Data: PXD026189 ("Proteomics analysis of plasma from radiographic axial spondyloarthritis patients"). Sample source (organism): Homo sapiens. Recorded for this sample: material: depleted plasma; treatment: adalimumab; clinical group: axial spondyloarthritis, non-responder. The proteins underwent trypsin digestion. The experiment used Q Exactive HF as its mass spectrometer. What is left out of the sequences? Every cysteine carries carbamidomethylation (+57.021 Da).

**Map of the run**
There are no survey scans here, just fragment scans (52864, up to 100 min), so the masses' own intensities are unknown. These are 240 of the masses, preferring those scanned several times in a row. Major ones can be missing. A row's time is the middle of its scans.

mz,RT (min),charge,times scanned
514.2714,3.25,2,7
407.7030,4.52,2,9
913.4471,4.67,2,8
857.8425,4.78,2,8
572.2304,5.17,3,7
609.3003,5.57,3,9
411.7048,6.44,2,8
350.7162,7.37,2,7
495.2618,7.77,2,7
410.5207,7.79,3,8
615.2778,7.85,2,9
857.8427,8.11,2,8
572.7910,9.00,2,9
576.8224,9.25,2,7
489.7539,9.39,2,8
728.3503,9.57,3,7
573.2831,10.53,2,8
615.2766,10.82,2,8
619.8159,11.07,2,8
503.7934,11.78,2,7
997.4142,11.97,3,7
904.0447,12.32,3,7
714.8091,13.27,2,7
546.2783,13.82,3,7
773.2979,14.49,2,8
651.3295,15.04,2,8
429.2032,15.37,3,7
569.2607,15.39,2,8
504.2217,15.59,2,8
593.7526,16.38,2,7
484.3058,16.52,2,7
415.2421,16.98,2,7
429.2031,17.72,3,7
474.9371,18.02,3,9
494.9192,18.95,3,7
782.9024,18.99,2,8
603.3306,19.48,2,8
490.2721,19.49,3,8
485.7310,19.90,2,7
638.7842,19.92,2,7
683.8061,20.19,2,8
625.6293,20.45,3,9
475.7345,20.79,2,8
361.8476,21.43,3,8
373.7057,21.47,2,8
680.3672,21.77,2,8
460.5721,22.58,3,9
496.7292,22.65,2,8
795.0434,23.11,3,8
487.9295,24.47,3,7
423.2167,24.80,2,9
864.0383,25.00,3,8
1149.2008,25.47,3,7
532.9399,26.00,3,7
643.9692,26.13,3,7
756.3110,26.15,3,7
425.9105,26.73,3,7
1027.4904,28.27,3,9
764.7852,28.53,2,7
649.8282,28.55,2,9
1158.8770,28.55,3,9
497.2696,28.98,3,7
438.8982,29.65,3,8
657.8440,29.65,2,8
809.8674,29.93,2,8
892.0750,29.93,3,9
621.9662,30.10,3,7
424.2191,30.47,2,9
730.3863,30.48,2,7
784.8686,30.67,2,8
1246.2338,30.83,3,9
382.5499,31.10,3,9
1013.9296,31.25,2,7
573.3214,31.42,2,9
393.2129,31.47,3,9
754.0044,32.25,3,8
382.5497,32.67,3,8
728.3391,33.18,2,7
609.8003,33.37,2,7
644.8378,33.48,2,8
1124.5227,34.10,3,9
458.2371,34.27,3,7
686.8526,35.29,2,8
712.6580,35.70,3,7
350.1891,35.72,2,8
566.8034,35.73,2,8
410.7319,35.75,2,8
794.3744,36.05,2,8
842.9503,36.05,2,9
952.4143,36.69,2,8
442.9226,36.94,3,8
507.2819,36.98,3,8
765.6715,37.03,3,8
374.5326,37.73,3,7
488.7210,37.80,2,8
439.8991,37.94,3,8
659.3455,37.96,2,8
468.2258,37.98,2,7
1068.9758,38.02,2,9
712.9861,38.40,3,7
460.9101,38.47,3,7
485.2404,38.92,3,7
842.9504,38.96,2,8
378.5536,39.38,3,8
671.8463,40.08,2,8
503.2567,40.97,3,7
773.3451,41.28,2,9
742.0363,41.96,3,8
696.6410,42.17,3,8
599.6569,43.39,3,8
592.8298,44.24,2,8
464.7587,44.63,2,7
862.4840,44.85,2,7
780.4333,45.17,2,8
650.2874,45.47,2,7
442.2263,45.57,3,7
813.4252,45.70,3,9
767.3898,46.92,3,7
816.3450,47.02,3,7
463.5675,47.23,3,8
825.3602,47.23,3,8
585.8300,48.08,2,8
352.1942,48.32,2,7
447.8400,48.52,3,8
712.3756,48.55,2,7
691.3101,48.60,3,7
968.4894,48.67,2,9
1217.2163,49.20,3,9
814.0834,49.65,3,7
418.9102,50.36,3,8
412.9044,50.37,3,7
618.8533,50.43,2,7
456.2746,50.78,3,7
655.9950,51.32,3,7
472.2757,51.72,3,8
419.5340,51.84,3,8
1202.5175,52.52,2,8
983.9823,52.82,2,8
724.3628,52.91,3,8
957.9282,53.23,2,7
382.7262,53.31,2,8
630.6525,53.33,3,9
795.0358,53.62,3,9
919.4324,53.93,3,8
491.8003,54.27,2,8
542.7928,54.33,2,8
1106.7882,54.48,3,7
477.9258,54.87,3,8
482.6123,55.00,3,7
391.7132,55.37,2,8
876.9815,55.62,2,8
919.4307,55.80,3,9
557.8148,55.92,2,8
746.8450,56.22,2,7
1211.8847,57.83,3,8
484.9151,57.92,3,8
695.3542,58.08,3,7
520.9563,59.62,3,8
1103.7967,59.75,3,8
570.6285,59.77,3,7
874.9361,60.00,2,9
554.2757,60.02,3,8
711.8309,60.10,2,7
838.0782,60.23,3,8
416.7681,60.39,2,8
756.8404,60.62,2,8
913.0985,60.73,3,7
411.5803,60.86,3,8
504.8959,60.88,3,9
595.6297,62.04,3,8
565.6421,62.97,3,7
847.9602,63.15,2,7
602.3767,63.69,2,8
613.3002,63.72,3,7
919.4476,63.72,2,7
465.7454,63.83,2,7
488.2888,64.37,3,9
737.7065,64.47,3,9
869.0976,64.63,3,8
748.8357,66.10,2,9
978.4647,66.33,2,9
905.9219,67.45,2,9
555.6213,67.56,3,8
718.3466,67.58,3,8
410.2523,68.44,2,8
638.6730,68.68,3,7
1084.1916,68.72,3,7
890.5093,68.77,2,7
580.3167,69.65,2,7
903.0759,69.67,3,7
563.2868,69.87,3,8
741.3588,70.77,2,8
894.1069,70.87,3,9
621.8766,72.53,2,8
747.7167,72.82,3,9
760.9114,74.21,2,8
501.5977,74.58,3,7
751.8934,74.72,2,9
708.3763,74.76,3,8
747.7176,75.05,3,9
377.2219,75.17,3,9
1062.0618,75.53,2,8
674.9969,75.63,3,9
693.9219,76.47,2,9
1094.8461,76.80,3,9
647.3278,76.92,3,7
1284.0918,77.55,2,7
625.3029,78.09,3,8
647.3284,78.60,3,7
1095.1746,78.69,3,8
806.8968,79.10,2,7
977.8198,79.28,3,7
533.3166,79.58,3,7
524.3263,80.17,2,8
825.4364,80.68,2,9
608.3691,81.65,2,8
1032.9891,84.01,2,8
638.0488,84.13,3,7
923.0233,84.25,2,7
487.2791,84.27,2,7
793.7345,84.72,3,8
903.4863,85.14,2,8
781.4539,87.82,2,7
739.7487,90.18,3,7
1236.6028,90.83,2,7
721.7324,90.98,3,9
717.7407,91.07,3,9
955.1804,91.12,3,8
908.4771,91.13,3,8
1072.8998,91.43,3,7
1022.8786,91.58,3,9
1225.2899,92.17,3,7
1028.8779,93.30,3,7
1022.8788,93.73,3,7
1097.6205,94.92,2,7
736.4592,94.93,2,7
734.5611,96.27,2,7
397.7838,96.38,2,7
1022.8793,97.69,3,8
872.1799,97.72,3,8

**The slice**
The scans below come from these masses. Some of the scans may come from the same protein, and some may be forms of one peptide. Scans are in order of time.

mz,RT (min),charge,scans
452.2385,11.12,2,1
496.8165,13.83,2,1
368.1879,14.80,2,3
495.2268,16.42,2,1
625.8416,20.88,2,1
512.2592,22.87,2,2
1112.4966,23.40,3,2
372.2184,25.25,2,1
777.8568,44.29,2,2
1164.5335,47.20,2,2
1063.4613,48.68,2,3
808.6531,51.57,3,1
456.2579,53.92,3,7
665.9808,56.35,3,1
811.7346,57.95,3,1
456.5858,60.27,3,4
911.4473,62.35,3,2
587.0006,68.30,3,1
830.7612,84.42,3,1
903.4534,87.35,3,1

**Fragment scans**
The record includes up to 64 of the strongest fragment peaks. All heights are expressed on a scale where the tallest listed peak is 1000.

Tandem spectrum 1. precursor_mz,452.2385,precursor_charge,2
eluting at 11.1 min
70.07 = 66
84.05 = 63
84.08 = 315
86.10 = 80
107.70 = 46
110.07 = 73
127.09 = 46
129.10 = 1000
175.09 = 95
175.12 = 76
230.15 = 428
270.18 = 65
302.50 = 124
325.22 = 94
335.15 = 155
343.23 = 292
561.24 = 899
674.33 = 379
Assignments: 175.12 is y1 | 335.15 is y2 | 561.24 is y4 | 674.33 is y5 | 230.15 is b2 | 343.23 is b3 | 325.22 is b3-H2O | 70.07 is immonium P | 84.05 is immonium E-H2O | 84.08 is immonium K-NH3 | 86.10 is immonium L/I
Call: TKLPECR (95%)
From: Beta-2-glycoprotein 1 (APOH, P02749)

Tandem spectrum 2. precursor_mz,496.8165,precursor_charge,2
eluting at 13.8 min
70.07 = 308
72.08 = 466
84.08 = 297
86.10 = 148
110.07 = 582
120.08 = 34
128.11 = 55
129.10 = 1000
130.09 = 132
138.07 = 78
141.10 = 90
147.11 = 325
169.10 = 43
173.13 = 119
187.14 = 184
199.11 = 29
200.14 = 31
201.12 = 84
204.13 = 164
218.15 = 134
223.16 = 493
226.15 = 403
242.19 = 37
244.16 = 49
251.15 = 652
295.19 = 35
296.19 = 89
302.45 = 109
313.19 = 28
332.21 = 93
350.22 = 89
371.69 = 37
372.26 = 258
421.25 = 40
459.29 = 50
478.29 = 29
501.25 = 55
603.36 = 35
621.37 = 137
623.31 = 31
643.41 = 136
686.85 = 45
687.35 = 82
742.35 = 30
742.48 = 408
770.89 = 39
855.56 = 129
Assignments: 147.11 is y1 | 372.26 is y3 | 459.29 is y4 | 643.41 is y6 | 742.48 is y7 | 855.56 is y8 | 251.15 is b2 | 350.22 is b3 | 421.25 is b4 | 621.37 is b6 | 129.10 is y1-H2O | 130.09 is y1-NH3 | 332.21 is b3-H2O | 603.36 is b6-H2O | 223.16 is a2 | 173.13 is internal LS-CO | 201.12 is internal LS | 226.15 is internal PK | 313.19 is internal SPK | 70.07 is immonium P | 72.08 is immonium V | 84.08 is immonium K-NH3 | 86.10 is immonium L/I | 110.07 is immonium H
Call: HLVALSPKK (99%)
From: Corticosteroid-binding globulin (SERPINA6, P08185)

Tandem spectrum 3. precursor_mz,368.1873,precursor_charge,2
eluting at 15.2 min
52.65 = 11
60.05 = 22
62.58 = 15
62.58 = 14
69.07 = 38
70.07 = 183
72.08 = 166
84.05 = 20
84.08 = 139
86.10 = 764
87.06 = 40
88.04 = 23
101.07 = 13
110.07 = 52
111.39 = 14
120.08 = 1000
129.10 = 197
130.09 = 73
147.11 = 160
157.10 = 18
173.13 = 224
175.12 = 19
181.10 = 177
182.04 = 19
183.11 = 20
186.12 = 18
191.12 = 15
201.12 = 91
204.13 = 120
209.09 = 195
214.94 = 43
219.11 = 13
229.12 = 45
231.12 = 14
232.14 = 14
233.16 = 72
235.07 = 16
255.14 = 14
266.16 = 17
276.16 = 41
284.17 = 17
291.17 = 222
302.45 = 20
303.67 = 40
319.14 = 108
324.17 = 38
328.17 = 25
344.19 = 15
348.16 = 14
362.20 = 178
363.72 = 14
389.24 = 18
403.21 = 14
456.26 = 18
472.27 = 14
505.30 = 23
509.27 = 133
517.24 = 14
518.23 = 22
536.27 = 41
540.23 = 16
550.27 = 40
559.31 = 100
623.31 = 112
Assignments: 147.11 is y1 | 204.13 is y2 | 291.17 is y3 | 362.20 is y4 | 509.27 is y5 | 255.14 is y5(2+) | 303.67 is y6(2+) | 129.10 is y1-H2O | 130.09 is y1-NH3 | 186.12 is y2-H2O | 344.19 is y4-H2O | 209.09 is b2-H2O | 191.12 is internal FA-CO | 219.11 is internal FA | 60.05 is immonium S | 70.07 is immonium P | 84.05 is immonium E-H2O | 84.08 is immonium K-NH3 | 120.08 is immonium F
Call: EPFASGK (99%)
From: Transthyretin (TTR, P02766)

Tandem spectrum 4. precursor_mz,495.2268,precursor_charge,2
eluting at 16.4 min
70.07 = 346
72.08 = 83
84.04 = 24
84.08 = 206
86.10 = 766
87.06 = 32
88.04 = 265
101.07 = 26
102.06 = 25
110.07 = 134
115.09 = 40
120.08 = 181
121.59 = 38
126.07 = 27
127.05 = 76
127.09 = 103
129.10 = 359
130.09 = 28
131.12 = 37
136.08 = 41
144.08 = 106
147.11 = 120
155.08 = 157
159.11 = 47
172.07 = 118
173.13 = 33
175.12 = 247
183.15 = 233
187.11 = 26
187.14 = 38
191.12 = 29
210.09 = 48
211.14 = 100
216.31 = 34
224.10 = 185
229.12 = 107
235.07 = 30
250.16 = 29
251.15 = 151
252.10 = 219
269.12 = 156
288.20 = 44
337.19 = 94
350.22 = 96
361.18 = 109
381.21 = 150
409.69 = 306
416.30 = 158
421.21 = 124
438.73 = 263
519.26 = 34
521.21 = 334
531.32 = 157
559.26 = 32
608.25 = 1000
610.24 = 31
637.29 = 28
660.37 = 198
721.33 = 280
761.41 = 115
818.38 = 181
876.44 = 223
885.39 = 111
Assignments: 175.12 is y1 | 361.18 is y3 | 521.21 is y4 | 608.25 is y5 | 721.33 is y6 | 818.38 is y7 | 409.69 is y7(2+) | 172.07 is b2 | 269.12 is b3 | 252.10 is b3-NH3 | 87.06 is a1 | 144.08 is a2 | 127.09 is internal GP-CO | 155.08 is internal GP | 183.15 is internal PL-CO | 211.14 is internal PL | 70.07 is immonium P | 86.10 is immonium L/I
Call: NGPLSCGQ(+0.98)R (98%)
From: Coagulation factor XII (F12, P00748)

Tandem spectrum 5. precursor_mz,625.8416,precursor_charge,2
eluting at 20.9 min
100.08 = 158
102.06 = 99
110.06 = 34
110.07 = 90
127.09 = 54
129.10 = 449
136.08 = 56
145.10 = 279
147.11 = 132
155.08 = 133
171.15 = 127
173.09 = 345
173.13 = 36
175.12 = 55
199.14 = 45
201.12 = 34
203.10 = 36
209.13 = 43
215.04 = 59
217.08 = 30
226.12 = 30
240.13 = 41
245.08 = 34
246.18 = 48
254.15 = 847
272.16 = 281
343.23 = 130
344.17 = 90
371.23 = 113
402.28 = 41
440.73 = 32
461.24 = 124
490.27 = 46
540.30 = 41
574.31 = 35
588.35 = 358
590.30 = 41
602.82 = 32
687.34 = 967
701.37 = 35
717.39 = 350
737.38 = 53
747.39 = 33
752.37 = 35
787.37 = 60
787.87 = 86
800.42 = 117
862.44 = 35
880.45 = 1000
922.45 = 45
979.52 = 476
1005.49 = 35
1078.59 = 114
Assignments: 147.11 is y1 | 246.18 is y2 | 402.28 is y3 | 588.35 is y5 | 717.39 is y6 | 880.45 is y7 | 440.73 is y7(2+) | 979.52 is y8 | 490.27 is y8(2+) | 1078.59 is y9 | 173.09 is b2 | 272.16 is b3 | 371.23 is b4 | 1005.49 is b9 | 129.10 is y1-H2O | 862.44 is y7-H2O | 155.08 is b2-H2O | 254.15 is b3-H2O | 145.10 is a2 | 343.23 is a4 | 171.15 is internal VV-CO | 173.13 is internal TV-CO | 199.14 is internal VV | 201.12 is internal TV | 102.06 is immonium E | 136.08 is immonium Y
Call: ATVVYQ(+0.98)GERVK (99%)
From: Beta-2-glycoprotein 1 (APOH, P02749)

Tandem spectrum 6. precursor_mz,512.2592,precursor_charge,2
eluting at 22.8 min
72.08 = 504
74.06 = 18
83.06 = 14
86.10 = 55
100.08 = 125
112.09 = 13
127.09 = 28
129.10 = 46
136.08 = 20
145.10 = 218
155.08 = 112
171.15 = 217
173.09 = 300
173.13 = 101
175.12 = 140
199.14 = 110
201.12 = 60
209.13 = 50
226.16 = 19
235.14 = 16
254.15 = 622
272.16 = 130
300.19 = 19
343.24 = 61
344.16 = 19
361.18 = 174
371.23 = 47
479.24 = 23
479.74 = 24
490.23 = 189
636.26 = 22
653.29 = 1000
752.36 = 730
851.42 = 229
Compared with scan 5, this peptide measures about 227.16 Da lighter. Shared peaks include scan 5's b2, b3 and b4. Shifted by that mass: scan 5's y3 to 175.12 (y1 here), y5 to 361.18 (y3 here), y6 to 490.23 (y4 here), y7 to 653.29 (y5 here), y8 to 752.36 (y6 here).
Assignments: 175.12 is y1 | 361.18 is y3 | 490.23 is y4 | 653.29 is y5 | 752.36 is y6 | 851.42 is y7 | 173.09 is b2 | 272.16 is b3 | 371.23 is b4 | 344.16 is y3-NH3 | 636.26 is y5-NH3 | 155.08 is b2-H2O | 254.15 is b3-H2O | 145.10 is a2 | 171.15 is internal VV-CO | 173.13 is internal TV-CO | 199.14 is internal VV | 201.12 is internal TV | 300.19 is internal TVV | 72.08 is immonium V | 74.06 is immonium T | 112.09 is immonium R-NH3 | 136.08 is immonium Y
Call: ATVVYQ(+0.98)GER (99%)
From: Beta-2-glycoprotein 1 (APOH, P02749)

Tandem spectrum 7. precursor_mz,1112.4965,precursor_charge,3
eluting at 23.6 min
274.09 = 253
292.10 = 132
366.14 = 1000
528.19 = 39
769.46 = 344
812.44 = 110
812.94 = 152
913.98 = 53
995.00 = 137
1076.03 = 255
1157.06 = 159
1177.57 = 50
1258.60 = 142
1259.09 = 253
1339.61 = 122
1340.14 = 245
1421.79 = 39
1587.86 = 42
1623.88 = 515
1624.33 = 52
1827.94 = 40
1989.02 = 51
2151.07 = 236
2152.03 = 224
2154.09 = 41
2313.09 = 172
Assignments: nothing assigned
Call: none found

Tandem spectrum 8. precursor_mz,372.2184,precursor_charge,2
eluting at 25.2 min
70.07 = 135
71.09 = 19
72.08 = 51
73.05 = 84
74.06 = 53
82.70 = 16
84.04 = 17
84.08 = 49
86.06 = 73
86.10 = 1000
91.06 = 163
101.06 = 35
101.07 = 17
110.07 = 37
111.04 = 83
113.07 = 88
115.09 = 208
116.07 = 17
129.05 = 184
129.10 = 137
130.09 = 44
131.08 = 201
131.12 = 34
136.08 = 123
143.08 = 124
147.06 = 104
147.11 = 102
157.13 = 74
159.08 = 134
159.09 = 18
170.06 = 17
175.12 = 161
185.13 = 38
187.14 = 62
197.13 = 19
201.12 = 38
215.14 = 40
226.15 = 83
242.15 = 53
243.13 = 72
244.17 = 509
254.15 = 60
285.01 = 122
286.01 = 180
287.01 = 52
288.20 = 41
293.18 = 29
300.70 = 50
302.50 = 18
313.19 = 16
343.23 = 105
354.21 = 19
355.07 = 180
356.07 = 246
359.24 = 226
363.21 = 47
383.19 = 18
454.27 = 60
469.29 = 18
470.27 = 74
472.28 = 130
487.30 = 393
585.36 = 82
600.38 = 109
Assignments: 147.11 is y1 | 244.17 is y2 | 343.23 is y3 | 472.28 is y4 | 585.36 is y5 | 293.18 is y5(2+) | 159.08 is b2 | 129.10 is y1-H2O | 130.09 is y1-NH3 | 226.15 is y2-H2O | 454.27 is y4-H2O | 254.15 is b3-H2O | 383.19 is b4-H2O | 131.08 is a2 | 363.21 is precursor-H2O(2+) | 70.07 is immonium P | 72.08 is immonium V | 74.06 is immonium T | 84.04 is immonium E-H2O | 84.08 is immonium K-NH3 | 86.10 is immonium L/I
Call: GTIEVPK (98%)
From: Beta-2-glycoprotein 1 (APOH, P02749)

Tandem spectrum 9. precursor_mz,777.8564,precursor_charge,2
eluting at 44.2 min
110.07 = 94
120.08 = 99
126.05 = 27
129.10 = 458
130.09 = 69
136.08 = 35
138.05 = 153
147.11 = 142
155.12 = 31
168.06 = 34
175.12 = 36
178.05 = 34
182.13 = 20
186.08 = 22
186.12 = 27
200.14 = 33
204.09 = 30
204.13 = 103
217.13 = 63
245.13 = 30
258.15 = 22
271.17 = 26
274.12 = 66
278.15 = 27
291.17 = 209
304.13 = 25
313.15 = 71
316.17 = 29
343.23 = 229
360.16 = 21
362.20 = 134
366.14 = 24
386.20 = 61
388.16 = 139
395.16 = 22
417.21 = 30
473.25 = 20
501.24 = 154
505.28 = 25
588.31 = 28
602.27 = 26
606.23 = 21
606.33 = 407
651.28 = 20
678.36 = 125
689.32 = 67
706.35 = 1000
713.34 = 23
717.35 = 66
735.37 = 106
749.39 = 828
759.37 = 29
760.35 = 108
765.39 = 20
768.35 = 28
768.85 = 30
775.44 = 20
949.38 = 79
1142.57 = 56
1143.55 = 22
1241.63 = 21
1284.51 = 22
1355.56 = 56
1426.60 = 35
Compared with scan 3, this peptide measures about 819.34 Da heavier. The peaks in common include that scan's y1, y2, y3 and y4.
Assignments: 147.11 is y1 | 204.13 is y2 | 291.17 is y3 | 362.20 is y4 | 606.33 is y6 | 735.37 is y7 | 1284.51 is y11 | 1355.56 is y12 | 1426.60 is y13 | 200.14 is b2 | 271.17 is b3 | 386.20 is b4 | 602.27 is b6 | 949.38 is b8 | 129.10 is y1-H2O | 130.09 is y1-NH3 | 186.12 is y2-H2O | 588.31 is y6-H2O | 717.35 is y7-H2O | 182.13 is b2-H2O | 768.85 is precursor-H2O(2+) | 316.17 is internal PFA | 120.08 is immonium F
Call: KAADDTW(+31.99)EPFASGK (90%)
From: Transthyretin (TTR, P02766)

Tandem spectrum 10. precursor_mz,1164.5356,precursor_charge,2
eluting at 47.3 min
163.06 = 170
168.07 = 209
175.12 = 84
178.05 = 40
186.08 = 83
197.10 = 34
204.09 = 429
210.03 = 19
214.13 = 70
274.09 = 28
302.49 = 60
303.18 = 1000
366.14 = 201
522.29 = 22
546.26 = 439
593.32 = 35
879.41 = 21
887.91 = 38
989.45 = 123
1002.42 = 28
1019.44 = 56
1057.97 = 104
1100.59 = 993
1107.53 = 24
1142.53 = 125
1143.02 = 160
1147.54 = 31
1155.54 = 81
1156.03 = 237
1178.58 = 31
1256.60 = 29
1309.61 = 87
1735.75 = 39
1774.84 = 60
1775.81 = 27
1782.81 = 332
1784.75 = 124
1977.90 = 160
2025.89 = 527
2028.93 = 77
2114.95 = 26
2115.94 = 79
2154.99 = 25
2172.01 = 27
Assignments: 175.12 is y1 | 303.18 is y2 | 546.26 is y4 | 1019.44 is y8 | 1735.75 is y14 | 2114.95 is y18 | 1057.97 is y18(2+) | 214.13 is b2 | 593.32 is b6 | 1309.61 is b12 | 1782.81 is b16 | 2025.89 is b18 | 1002.42 is y8-NH3 | 197.10 is b2-NH3 | 1155.54 is precursor-H2O(2+) | 1156.03 is precursor-NH3(2+)
Call: GRPGPQPWCATTPNFDQDQR (90%)
From: Coagulation factor XII (F12, P00748)

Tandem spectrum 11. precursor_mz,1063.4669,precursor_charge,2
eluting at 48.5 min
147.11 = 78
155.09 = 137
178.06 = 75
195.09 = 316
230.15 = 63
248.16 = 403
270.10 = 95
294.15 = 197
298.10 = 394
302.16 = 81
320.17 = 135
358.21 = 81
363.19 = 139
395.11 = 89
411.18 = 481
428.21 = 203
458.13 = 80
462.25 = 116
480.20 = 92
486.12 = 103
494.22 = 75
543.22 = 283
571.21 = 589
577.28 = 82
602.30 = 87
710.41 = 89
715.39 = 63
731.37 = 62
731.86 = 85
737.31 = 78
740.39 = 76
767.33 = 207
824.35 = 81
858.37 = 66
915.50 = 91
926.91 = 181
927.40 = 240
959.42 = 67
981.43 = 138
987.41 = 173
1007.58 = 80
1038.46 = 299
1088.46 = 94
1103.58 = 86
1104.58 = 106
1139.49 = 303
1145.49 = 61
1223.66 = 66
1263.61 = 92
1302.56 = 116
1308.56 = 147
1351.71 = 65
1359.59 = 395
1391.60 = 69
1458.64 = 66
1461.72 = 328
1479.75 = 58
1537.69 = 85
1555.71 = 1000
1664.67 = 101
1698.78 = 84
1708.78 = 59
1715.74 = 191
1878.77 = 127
Assignments: nothing assigned
Call: no peptide assigned

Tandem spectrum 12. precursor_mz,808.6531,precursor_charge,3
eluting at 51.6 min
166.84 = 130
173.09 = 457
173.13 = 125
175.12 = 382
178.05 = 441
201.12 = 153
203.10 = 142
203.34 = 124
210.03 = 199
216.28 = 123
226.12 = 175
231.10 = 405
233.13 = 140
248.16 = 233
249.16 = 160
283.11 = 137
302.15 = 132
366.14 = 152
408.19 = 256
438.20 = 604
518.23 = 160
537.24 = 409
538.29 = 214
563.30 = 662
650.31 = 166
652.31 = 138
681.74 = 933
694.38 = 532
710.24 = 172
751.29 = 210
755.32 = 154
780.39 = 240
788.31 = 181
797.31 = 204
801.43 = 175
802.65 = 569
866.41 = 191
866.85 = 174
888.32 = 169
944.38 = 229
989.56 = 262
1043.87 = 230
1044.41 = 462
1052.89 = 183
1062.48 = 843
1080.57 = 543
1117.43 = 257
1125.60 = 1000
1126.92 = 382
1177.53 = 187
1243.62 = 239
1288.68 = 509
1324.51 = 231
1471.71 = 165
Assignments: 248.16 is y2 | 408.19 is y3 | 537.24 is y4 | 650.31 is y5 | 1062.48 is y9 | 1052.89 is y18(2+) | 751.29 is y19(3+) | 173.09 is b2 | 681.74 is b12(2+) | 710.24 is b13(2+) | 866.85 is y15-H2O(2+) | 1117.43 is y19-H2O(2+) | 302.15 is b3-H2O | 802.65 is precursor-H2O(3+)
Call: ATFGCHDGYSLDGPEEIECTK and a calcium ion in place of two protons (+37.947 Da), position not fixed by the fragments (40%)
From: Beta-2-glycoprotein 1 (APOH, P02749), if the peptide is right

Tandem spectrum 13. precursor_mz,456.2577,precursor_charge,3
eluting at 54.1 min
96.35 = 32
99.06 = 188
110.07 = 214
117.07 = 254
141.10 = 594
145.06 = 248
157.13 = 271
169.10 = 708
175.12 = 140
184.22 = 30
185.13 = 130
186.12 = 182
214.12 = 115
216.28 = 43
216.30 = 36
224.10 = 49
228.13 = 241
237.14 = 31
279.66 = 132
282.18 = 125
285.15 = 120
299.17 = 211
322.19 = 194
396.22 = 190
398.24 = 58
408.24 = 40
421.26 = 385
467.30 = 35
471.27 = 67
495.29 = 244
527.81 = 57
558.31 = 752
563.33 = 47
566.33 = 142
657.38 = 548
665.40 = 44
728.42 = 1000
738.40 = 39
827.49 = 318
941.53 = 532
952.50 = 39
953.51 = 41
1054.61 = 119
Assignments: 175.12 is y1 | 322.19 is y2 | 421.26 is y3 | 558.31 is y4 | 279.66 is y4(2+) | 657.38 is y5 | 728.42 is y6 | 827.49 is y7 | 941.53 is y8 | 471.27 is y8(2+) | 1054.61 is y9 | 527.81 is y9(2+) | 563.33 is y10(2+) | 145.06 is b2 | 224.10 is b3-H2O | 117.07 is a2 | 214.12 is a3 | 141.10 is internal PA-CO | 157.13 is internal AI-CO | 169.10 is internal PA | 185.13 is internal AI | 228.13 is internal IN | 237.14 is internal VH | 282.18 is internal PAI | 285.15 is internal NVA | 299.17 is internal AIN | 396.22 is internal PAIN | 398.24 is internal AINV | 495.29 is internal PAINV | 566.33 is internal PAINVA | 110.07 is immonium H
Call: GSPAINVAVHVFR (99%)
From: Transthyretin (TTR, P02766)

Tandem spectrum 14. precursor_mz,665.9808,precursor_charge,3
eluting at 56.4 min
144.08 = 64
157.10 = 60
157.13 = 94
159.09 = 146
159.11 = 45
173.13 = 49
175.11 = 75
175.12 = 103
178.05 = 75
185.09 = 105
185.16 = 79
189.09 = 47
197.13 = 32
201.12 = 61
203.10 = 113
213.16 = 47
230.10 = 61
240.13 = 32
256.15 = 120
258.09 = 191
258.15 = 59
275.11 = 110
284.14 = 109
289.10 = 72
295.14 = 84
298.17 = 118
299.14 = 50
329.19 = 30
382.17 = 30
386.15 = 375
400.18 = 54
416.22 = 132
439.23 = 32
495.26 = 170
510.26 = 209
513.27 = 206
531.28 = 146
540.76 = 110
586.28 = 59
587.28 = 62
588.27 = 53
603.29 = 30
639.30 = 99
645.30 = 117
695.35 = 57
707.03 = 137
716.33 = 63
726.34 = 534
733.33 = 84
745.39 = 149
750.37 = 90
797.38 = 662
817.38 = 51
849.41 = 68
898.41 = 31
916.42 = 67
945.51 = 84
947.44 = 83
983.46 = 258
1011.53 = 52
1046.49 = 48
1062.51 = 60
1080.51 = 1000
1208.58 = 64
Assignments: 175.12 is y1 | 439.23 is y3 | 510.26 is y4 | 639.30 is y5 | 726.34 is y6 | 797.38 is y7 | 983.46 is y8 | 1080.51 is y9 | 540.76 is y9(2+) | 1208.58 is y10 | 733.33 is y12(2+) | 203.10 is b2 | 531.28 is b6 | 916.42 is b9 | 1062.51 is y9-H2O | 185.09 is b2-H2O | 298.17 is b3-H2O | 513.27 is b6-H2O | 898.41 is b9-H2O | 175.11 is a2 | 173.13 is internal LS-CO | 201.12 is internal LS | 230.10 is internal PC-CO | 240.13 is internal LSG-H2O | 256.15 is internal PW-CO | 258.09 is internal PC | 258.15 is internal LSG | 284.14 is internal PW | 289.10 is internal CQ | 386.15 is internal PCQ | 159.09 is immonium W
Call: TTLSGAPCQPWASEATYR (99%)
From: Coagulation factor XII (F12, P00748)

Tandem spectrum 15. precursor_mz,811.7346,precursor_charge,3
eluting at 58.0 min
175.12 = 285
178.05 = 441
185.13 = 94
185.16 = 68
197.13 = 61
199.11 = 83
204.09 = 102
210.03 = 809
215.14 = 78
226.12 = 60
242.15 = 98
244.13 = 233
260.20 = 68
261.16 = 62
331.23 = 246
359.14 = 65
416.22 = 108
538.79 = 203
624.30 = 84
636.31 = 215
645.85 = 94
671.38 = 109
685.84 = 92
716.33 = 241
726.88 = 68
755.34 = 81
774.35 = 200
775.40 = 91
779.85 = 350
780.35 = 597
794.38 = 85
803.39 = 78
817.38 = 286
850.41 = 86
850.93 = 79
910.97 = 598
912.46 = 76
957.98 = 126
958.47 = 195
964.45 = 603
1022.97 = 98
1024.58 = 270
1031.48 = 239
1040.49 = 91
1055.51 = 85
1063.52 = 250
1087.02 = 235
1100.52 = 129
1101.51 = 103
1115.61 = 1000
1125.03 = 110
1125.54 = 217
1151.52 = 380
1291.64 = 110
Assignments: 175.12 is y1 | 416.22 is y4 | 716.33 is y7 | 817.38 is y8 | 964.45 is y9 | 1063.52 is y10 | 1291.64 is y12 | 1125.03 is y21(2+) | 185.13 is b2 | 242.15 is b3 | 636.31 is b12(2+) | 685.84 is b13(2+) | 1031.48 is y19-NH3(2+)
Call: ALGIS(-18.01)PFHEHAEVVFTANDSGPR (15%); ALGISPFHE(-18.01)HAEVVFTANDSGPR (15%); ALGISPFHEHAE(-18.01)VVFTANDSGPR (5%)
From: Transthyretin (TTR, P02766), if the peptide is right

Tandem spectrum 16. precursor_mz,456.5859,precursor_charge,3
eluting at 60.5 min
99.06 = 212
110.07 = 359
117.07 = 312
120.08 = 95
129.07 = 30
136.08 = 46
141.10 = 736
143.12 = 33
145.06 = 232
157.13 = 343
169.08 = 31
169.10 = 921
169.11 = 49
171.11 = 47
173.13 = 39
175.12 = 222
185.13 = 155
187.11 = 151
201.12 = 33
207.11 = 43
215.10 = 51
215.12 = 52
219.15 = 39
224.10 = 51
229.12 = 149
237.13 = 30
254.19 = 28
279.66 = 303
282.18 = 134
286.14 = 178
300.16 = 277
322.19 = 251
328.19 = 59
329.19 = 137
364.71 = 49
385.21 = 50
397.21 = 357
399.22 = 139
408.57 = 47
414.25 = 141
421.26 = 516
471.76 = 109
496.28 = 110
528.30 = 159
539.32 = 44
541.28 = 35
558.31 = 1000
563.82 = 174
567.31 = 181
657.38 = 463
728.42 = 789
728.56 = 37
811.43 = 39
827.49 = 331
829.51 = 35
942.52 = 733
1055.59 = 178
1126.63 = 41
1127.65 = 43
Relative to scan 13, this peptide measures about 0.98 Da heavier. The peaks in common include that scan's y1, y2, y3, y4, y4(2+), y5, y6 and y7. Moved by the same mass, divided by the ion's charge: that scan's y8 to 942.52, y8(2+) to 471.76, y9 to 1055.59, y9(2+) to 528.30, y10(2+) to 563.82.
Assignments: 175.12 is y1 | 322.19 is y2 | 421.26 is y3 | 558.31 is y4 | 279.66 is y4(2+) | 657.38 is y5 | 329.19 is y5(2+) | 728.42 is y6 | 364.71 is y6(2+) | 827.49 is y7 | 414.25 is y7(2+) | 942.52 is y8 | 471.76 is y8(2+) | 1055.59 is y9 | 528.30 is y9(2+) | 1126.63 is y10 | 563.82 is y10(2+) | 408.57 is y11(3+) | 145.06 is b2 | 541.28 is y4-NH3 | 224.10 is b3-H2O | 117.07 is a2 | 141.10 is internal PA-CO | 143.12 is internal VA-CO | 157.13 is internal AI-CO | 169.10 is internal PA | 171.11 is internal VA | 185.13 is internal AI | 187.11 is internal N(+0.98)V-CO | 201.12 is internal IN(+0.98)-CO | 215.10 is internal N(+0.98)V | 229.12 is internal IN(+0.98) | 237.13 is internal VH | 282.18 is internal PAI | 286.14 is internal N(+0.98)VA | 300.16 is internal AIN(+0.98) | 328.19 is internal IN(+0.98)V | 385.21 is internal N(+0.98)VAV | 397.21 is internal PAIN(+0.98) | 399.22 is internal AIN(+0.98)V | 496.28 is internal PAIN(+0.98)V | 567.31 is internal PAIN(+0.98)VA | 110.07 is immonium H | 120.08 is immonium F
Call: GSPAIN(+0.98)VAVHVFR (99%)
From: Transthyretin (TTR, P02766)

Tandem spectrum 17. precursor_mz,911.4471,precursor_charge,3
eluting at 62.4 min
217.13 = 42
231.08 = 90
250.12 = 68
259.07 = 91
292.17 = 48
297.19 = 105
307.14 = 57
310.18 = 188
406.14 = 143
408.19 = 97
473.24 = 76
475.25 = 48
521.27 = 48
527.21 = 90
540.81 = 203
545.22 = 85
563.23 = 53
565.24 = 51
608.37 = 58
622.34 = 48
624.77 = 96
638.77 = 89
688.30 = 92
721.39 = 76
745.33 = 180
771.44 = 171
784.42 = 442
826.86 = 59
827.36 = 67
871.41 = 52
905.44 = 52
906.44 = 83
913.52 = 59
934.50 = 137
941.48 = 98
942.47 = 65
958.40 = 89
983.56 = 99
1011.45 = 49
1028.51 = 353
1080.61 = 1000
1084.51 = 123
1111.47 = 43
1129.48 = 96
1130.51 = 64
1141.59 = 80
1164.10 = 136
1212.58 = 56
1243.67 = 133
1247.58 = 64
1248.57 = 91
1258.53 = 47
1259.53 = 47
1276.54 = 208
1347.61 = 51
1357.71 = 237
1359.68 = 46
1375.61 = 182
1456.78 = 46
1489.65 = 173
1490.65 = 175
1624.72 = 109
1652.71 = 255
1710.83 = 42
Assignments: nothing assigned
Call: no peptide assigned

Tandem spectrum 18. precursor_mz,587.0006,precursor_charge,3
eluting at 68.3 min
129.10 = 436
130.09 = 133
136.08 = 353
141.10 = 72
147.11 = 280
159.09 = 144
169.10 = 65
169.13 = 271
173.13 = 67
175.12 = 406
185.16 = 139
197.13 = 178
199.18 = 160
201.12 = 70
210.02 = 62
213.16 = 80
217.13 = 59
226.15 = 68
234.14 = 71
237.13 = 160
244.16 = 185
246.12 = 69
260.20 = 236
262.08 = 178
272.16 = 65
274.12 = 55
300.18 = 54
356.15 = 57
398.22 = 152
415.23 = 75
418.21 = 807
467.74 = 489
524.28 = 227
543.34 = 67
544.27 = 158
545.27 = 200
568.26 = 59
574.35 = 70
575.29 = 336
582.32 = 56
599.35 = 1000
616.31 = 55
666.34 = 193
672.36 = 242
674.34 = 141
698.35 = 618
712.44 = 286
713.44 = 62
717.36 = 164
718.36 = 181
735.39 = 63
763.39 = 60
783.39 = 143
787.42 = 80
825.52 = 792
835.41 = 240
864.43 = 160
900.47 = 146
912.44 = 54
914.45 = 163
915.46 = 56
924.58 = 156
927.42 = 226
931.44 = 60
Assignments: 175.12 is y1 | 599.35 is y5 | 300.18 is y5(2+) | 712.44 is y6 | 825.52 is y7 | 924.58 is y8 | 698.35 is b6 | 835.41 is b7 | 418.21 is b7(2+) | 467.74 is b8(2+) | 524.28 is b9(2+) | 582.32 is y5-NH3 | 237.13 is b2-NH3 | 169.13 is internal PV-CO | 173.13 is internal SL-CO | 185.16 is internal VL-CO | 197.13 is internal PV | 201.12 is internal SL | 213.16 is internal VL
Call: RPDSLQ(+0.98)HVLLPVLDR (85%)
From: Complement factor D (CFD, P00746)

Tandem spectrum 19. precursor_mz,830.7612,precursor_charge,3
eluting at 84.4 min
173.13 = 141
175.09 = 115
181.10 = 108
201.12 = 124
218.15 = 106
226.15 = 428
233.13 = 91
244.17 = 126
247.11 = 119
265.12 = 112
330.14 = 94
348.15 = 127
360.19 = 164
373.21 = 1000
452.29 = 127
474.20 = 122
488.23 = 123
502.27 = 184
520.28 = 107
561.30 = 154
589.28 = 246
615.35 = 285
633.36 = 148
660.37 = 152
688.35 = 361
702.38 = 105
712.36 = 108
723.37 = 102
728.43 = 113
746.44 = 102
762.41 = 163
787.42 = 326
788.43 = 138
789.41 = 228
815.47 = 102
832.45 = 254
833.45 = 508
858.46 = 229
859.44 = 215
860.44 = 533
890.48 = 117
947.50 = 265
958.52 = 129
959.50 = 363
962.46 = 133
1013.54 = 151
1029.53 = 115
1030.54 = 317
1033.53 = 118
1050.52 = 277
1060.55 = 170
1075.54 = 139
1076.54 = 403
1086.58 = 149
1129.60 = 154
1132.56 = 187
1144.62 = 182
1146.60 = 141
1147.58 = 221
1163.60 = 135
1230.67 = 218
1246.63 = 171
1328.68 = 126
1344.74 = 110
Assignments: 373.21 is y3 | 488.23 is y4 | 589.28 is y5 | 688.35 is y6 | 787.42 is y7 | 858.46 is y8 | 959.50 is y9 | 1060.55 is y10 | 1147.58 is y11 | 265.12 is b2 | 520.28 is b5 | 633.36 is b6 | 746.44 is b7 | 247.11 is b2-H2O | 360.19 is b3-H2O | 502.27 is b5-H2O | 615.35 is b6-H2O | 728.43 is b7-H2O | 815.47 is b8-H2O | 1163.60 is b22-NH3(2+) | 330.14 is internal SPY-H2O | 348.15 is internal SPY
Call: YTIAALLSPYSYSTTAVVTN(+0.98)PKE (99%)
From: Transthyretin (TTR, P02766)

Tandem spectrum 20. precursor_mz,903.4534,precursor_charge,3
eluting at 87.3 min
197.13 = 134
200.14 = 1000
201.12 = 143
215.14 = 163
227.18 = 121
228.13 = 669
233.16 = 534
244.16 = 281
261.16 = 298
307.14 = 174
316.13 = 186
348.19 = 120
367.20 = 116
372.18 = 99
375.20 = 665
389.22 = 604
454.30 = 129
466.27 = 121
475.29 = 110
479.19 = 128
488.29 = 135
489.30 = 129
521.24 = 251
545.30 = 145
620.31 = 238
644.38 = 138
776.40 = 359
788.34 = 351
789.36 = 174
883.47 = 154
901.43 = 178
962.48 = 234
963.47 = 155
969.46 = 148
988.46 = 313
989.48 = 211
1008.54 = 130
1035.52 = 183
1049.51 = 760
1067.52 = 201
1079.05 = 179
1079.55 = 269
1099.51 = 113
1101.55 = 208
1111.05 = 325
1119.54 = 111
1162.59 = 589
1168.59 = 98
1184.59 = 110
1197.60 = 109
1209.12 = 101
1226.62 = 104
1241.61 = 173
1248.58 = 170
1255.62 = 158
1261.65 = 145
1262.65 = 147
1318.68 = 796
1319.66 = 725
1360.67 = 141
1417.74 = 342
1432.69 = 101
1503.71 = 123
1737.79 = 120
Assignments: 788.34 is y7 | 901.43 is y8 | 988.46 is y9 | 1101.55 is y10 | 1248.58 is y11 | 1432.69 is y13 | 1503.71 is y14 | 1737.79 is y16 | 969.46 is y18(2+) | 1067.52 is y20(2+) | 1111.05 is y21(2+) | 228.13 is b2 | 375.20 is b3 | 488.29 is b4 | 1255.62 is y12-CH4SO | 1035.52 is y20-CH4SO(2+) | 1079.05 is y21-CH4SO(2+) | 200.14 is a2 | 348.19 is internal FIS | 1079.55 is y21-CH4SO(2+) isotope
Call: NIFISPVSISM(+15.99)ALAM(+15.99)LSLGTCGHTR (99%)
From: Corticosteroid-binding globulin (SERPINA6, P08185)

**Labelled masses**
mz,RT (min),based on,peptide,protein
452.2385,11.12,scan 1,TKLPECR,APOH
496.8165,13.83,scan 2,HLVALSPKK,SERPINA6
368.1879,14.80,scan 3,EPFASGK,TTR
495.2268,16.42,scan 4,NGPLSCGQ(+0.98)R,F12
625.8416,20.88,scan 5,ATVVYQ(+0.98)GERVK,APOH
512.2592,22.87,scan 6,ATVVYQ(+0.98)GER,APOH
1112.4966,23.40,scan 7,no label,-
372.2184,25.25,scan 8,GTIEVPK,APOH
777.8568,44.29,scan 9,KAADDTW(+31.99)EPFASGK,TTR
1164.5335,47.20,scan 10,GRPGPQPWCATTPNFDQDQR,F12
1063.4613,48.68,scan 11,no label,-
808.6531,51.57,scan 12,ATFGCHDGYSLDGPEEIECTK with a calcium ion in place of two protons (+37.947 Da) (unlocalised) (only a guess),"APOH, if the peptide is right"
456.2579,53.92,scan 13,GSPAINVAVHVFR,TTR
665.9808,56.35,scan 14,TTLSGAPCQPWASEATYR,F12
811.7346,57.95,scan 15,ALGIS(-18.01)PFHEHAEVVFTANDSGPR (only a guess),"TTR, if the peptide is right"
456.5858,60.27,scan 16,GSPAIN(+0.98)VAVHVFR,TTR
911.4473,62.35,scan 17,no label,-
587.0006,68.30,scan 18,RPDSLQ(+0.98)HVLLPVLDR,CFD
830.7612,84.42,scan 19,YTIAALLSPYSYSTTAVVTN(+0.98)PKE,TTR
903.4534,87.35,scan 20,NIFISPVSISM(+15.99)ALAM(+15.99)LSLGTCGHTR,SERPINA6

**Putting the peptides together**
- Scans 1, 5, 6 and 8: 4 peptides of Beta-2-glycoprotein 1 (APOH, P02749). These scans cover residues 195-201, 271-281 and 318-324 of its 345 residues. Scan 12 may belong here too.
- Scans 2 and 20: 2 peptides of Corticosteroid-binding globulin (SERPINA6, P08185). These scans cover residues 53-86 of its 405 residues.
- Scans 3, 9, 13, 16 and 19: 4 peptides of Transthyretin (TTR, P02766). These scans cover residues 42-68 and 125-147 of its 147 residues. Scan 15 may belong here too.
- Scans 4, 10 and 14: 3 peptides of Coagulation factor XII (F12, P00748). These scans cover residues 65-84, 231-248 and 354-362 of its 615 residues.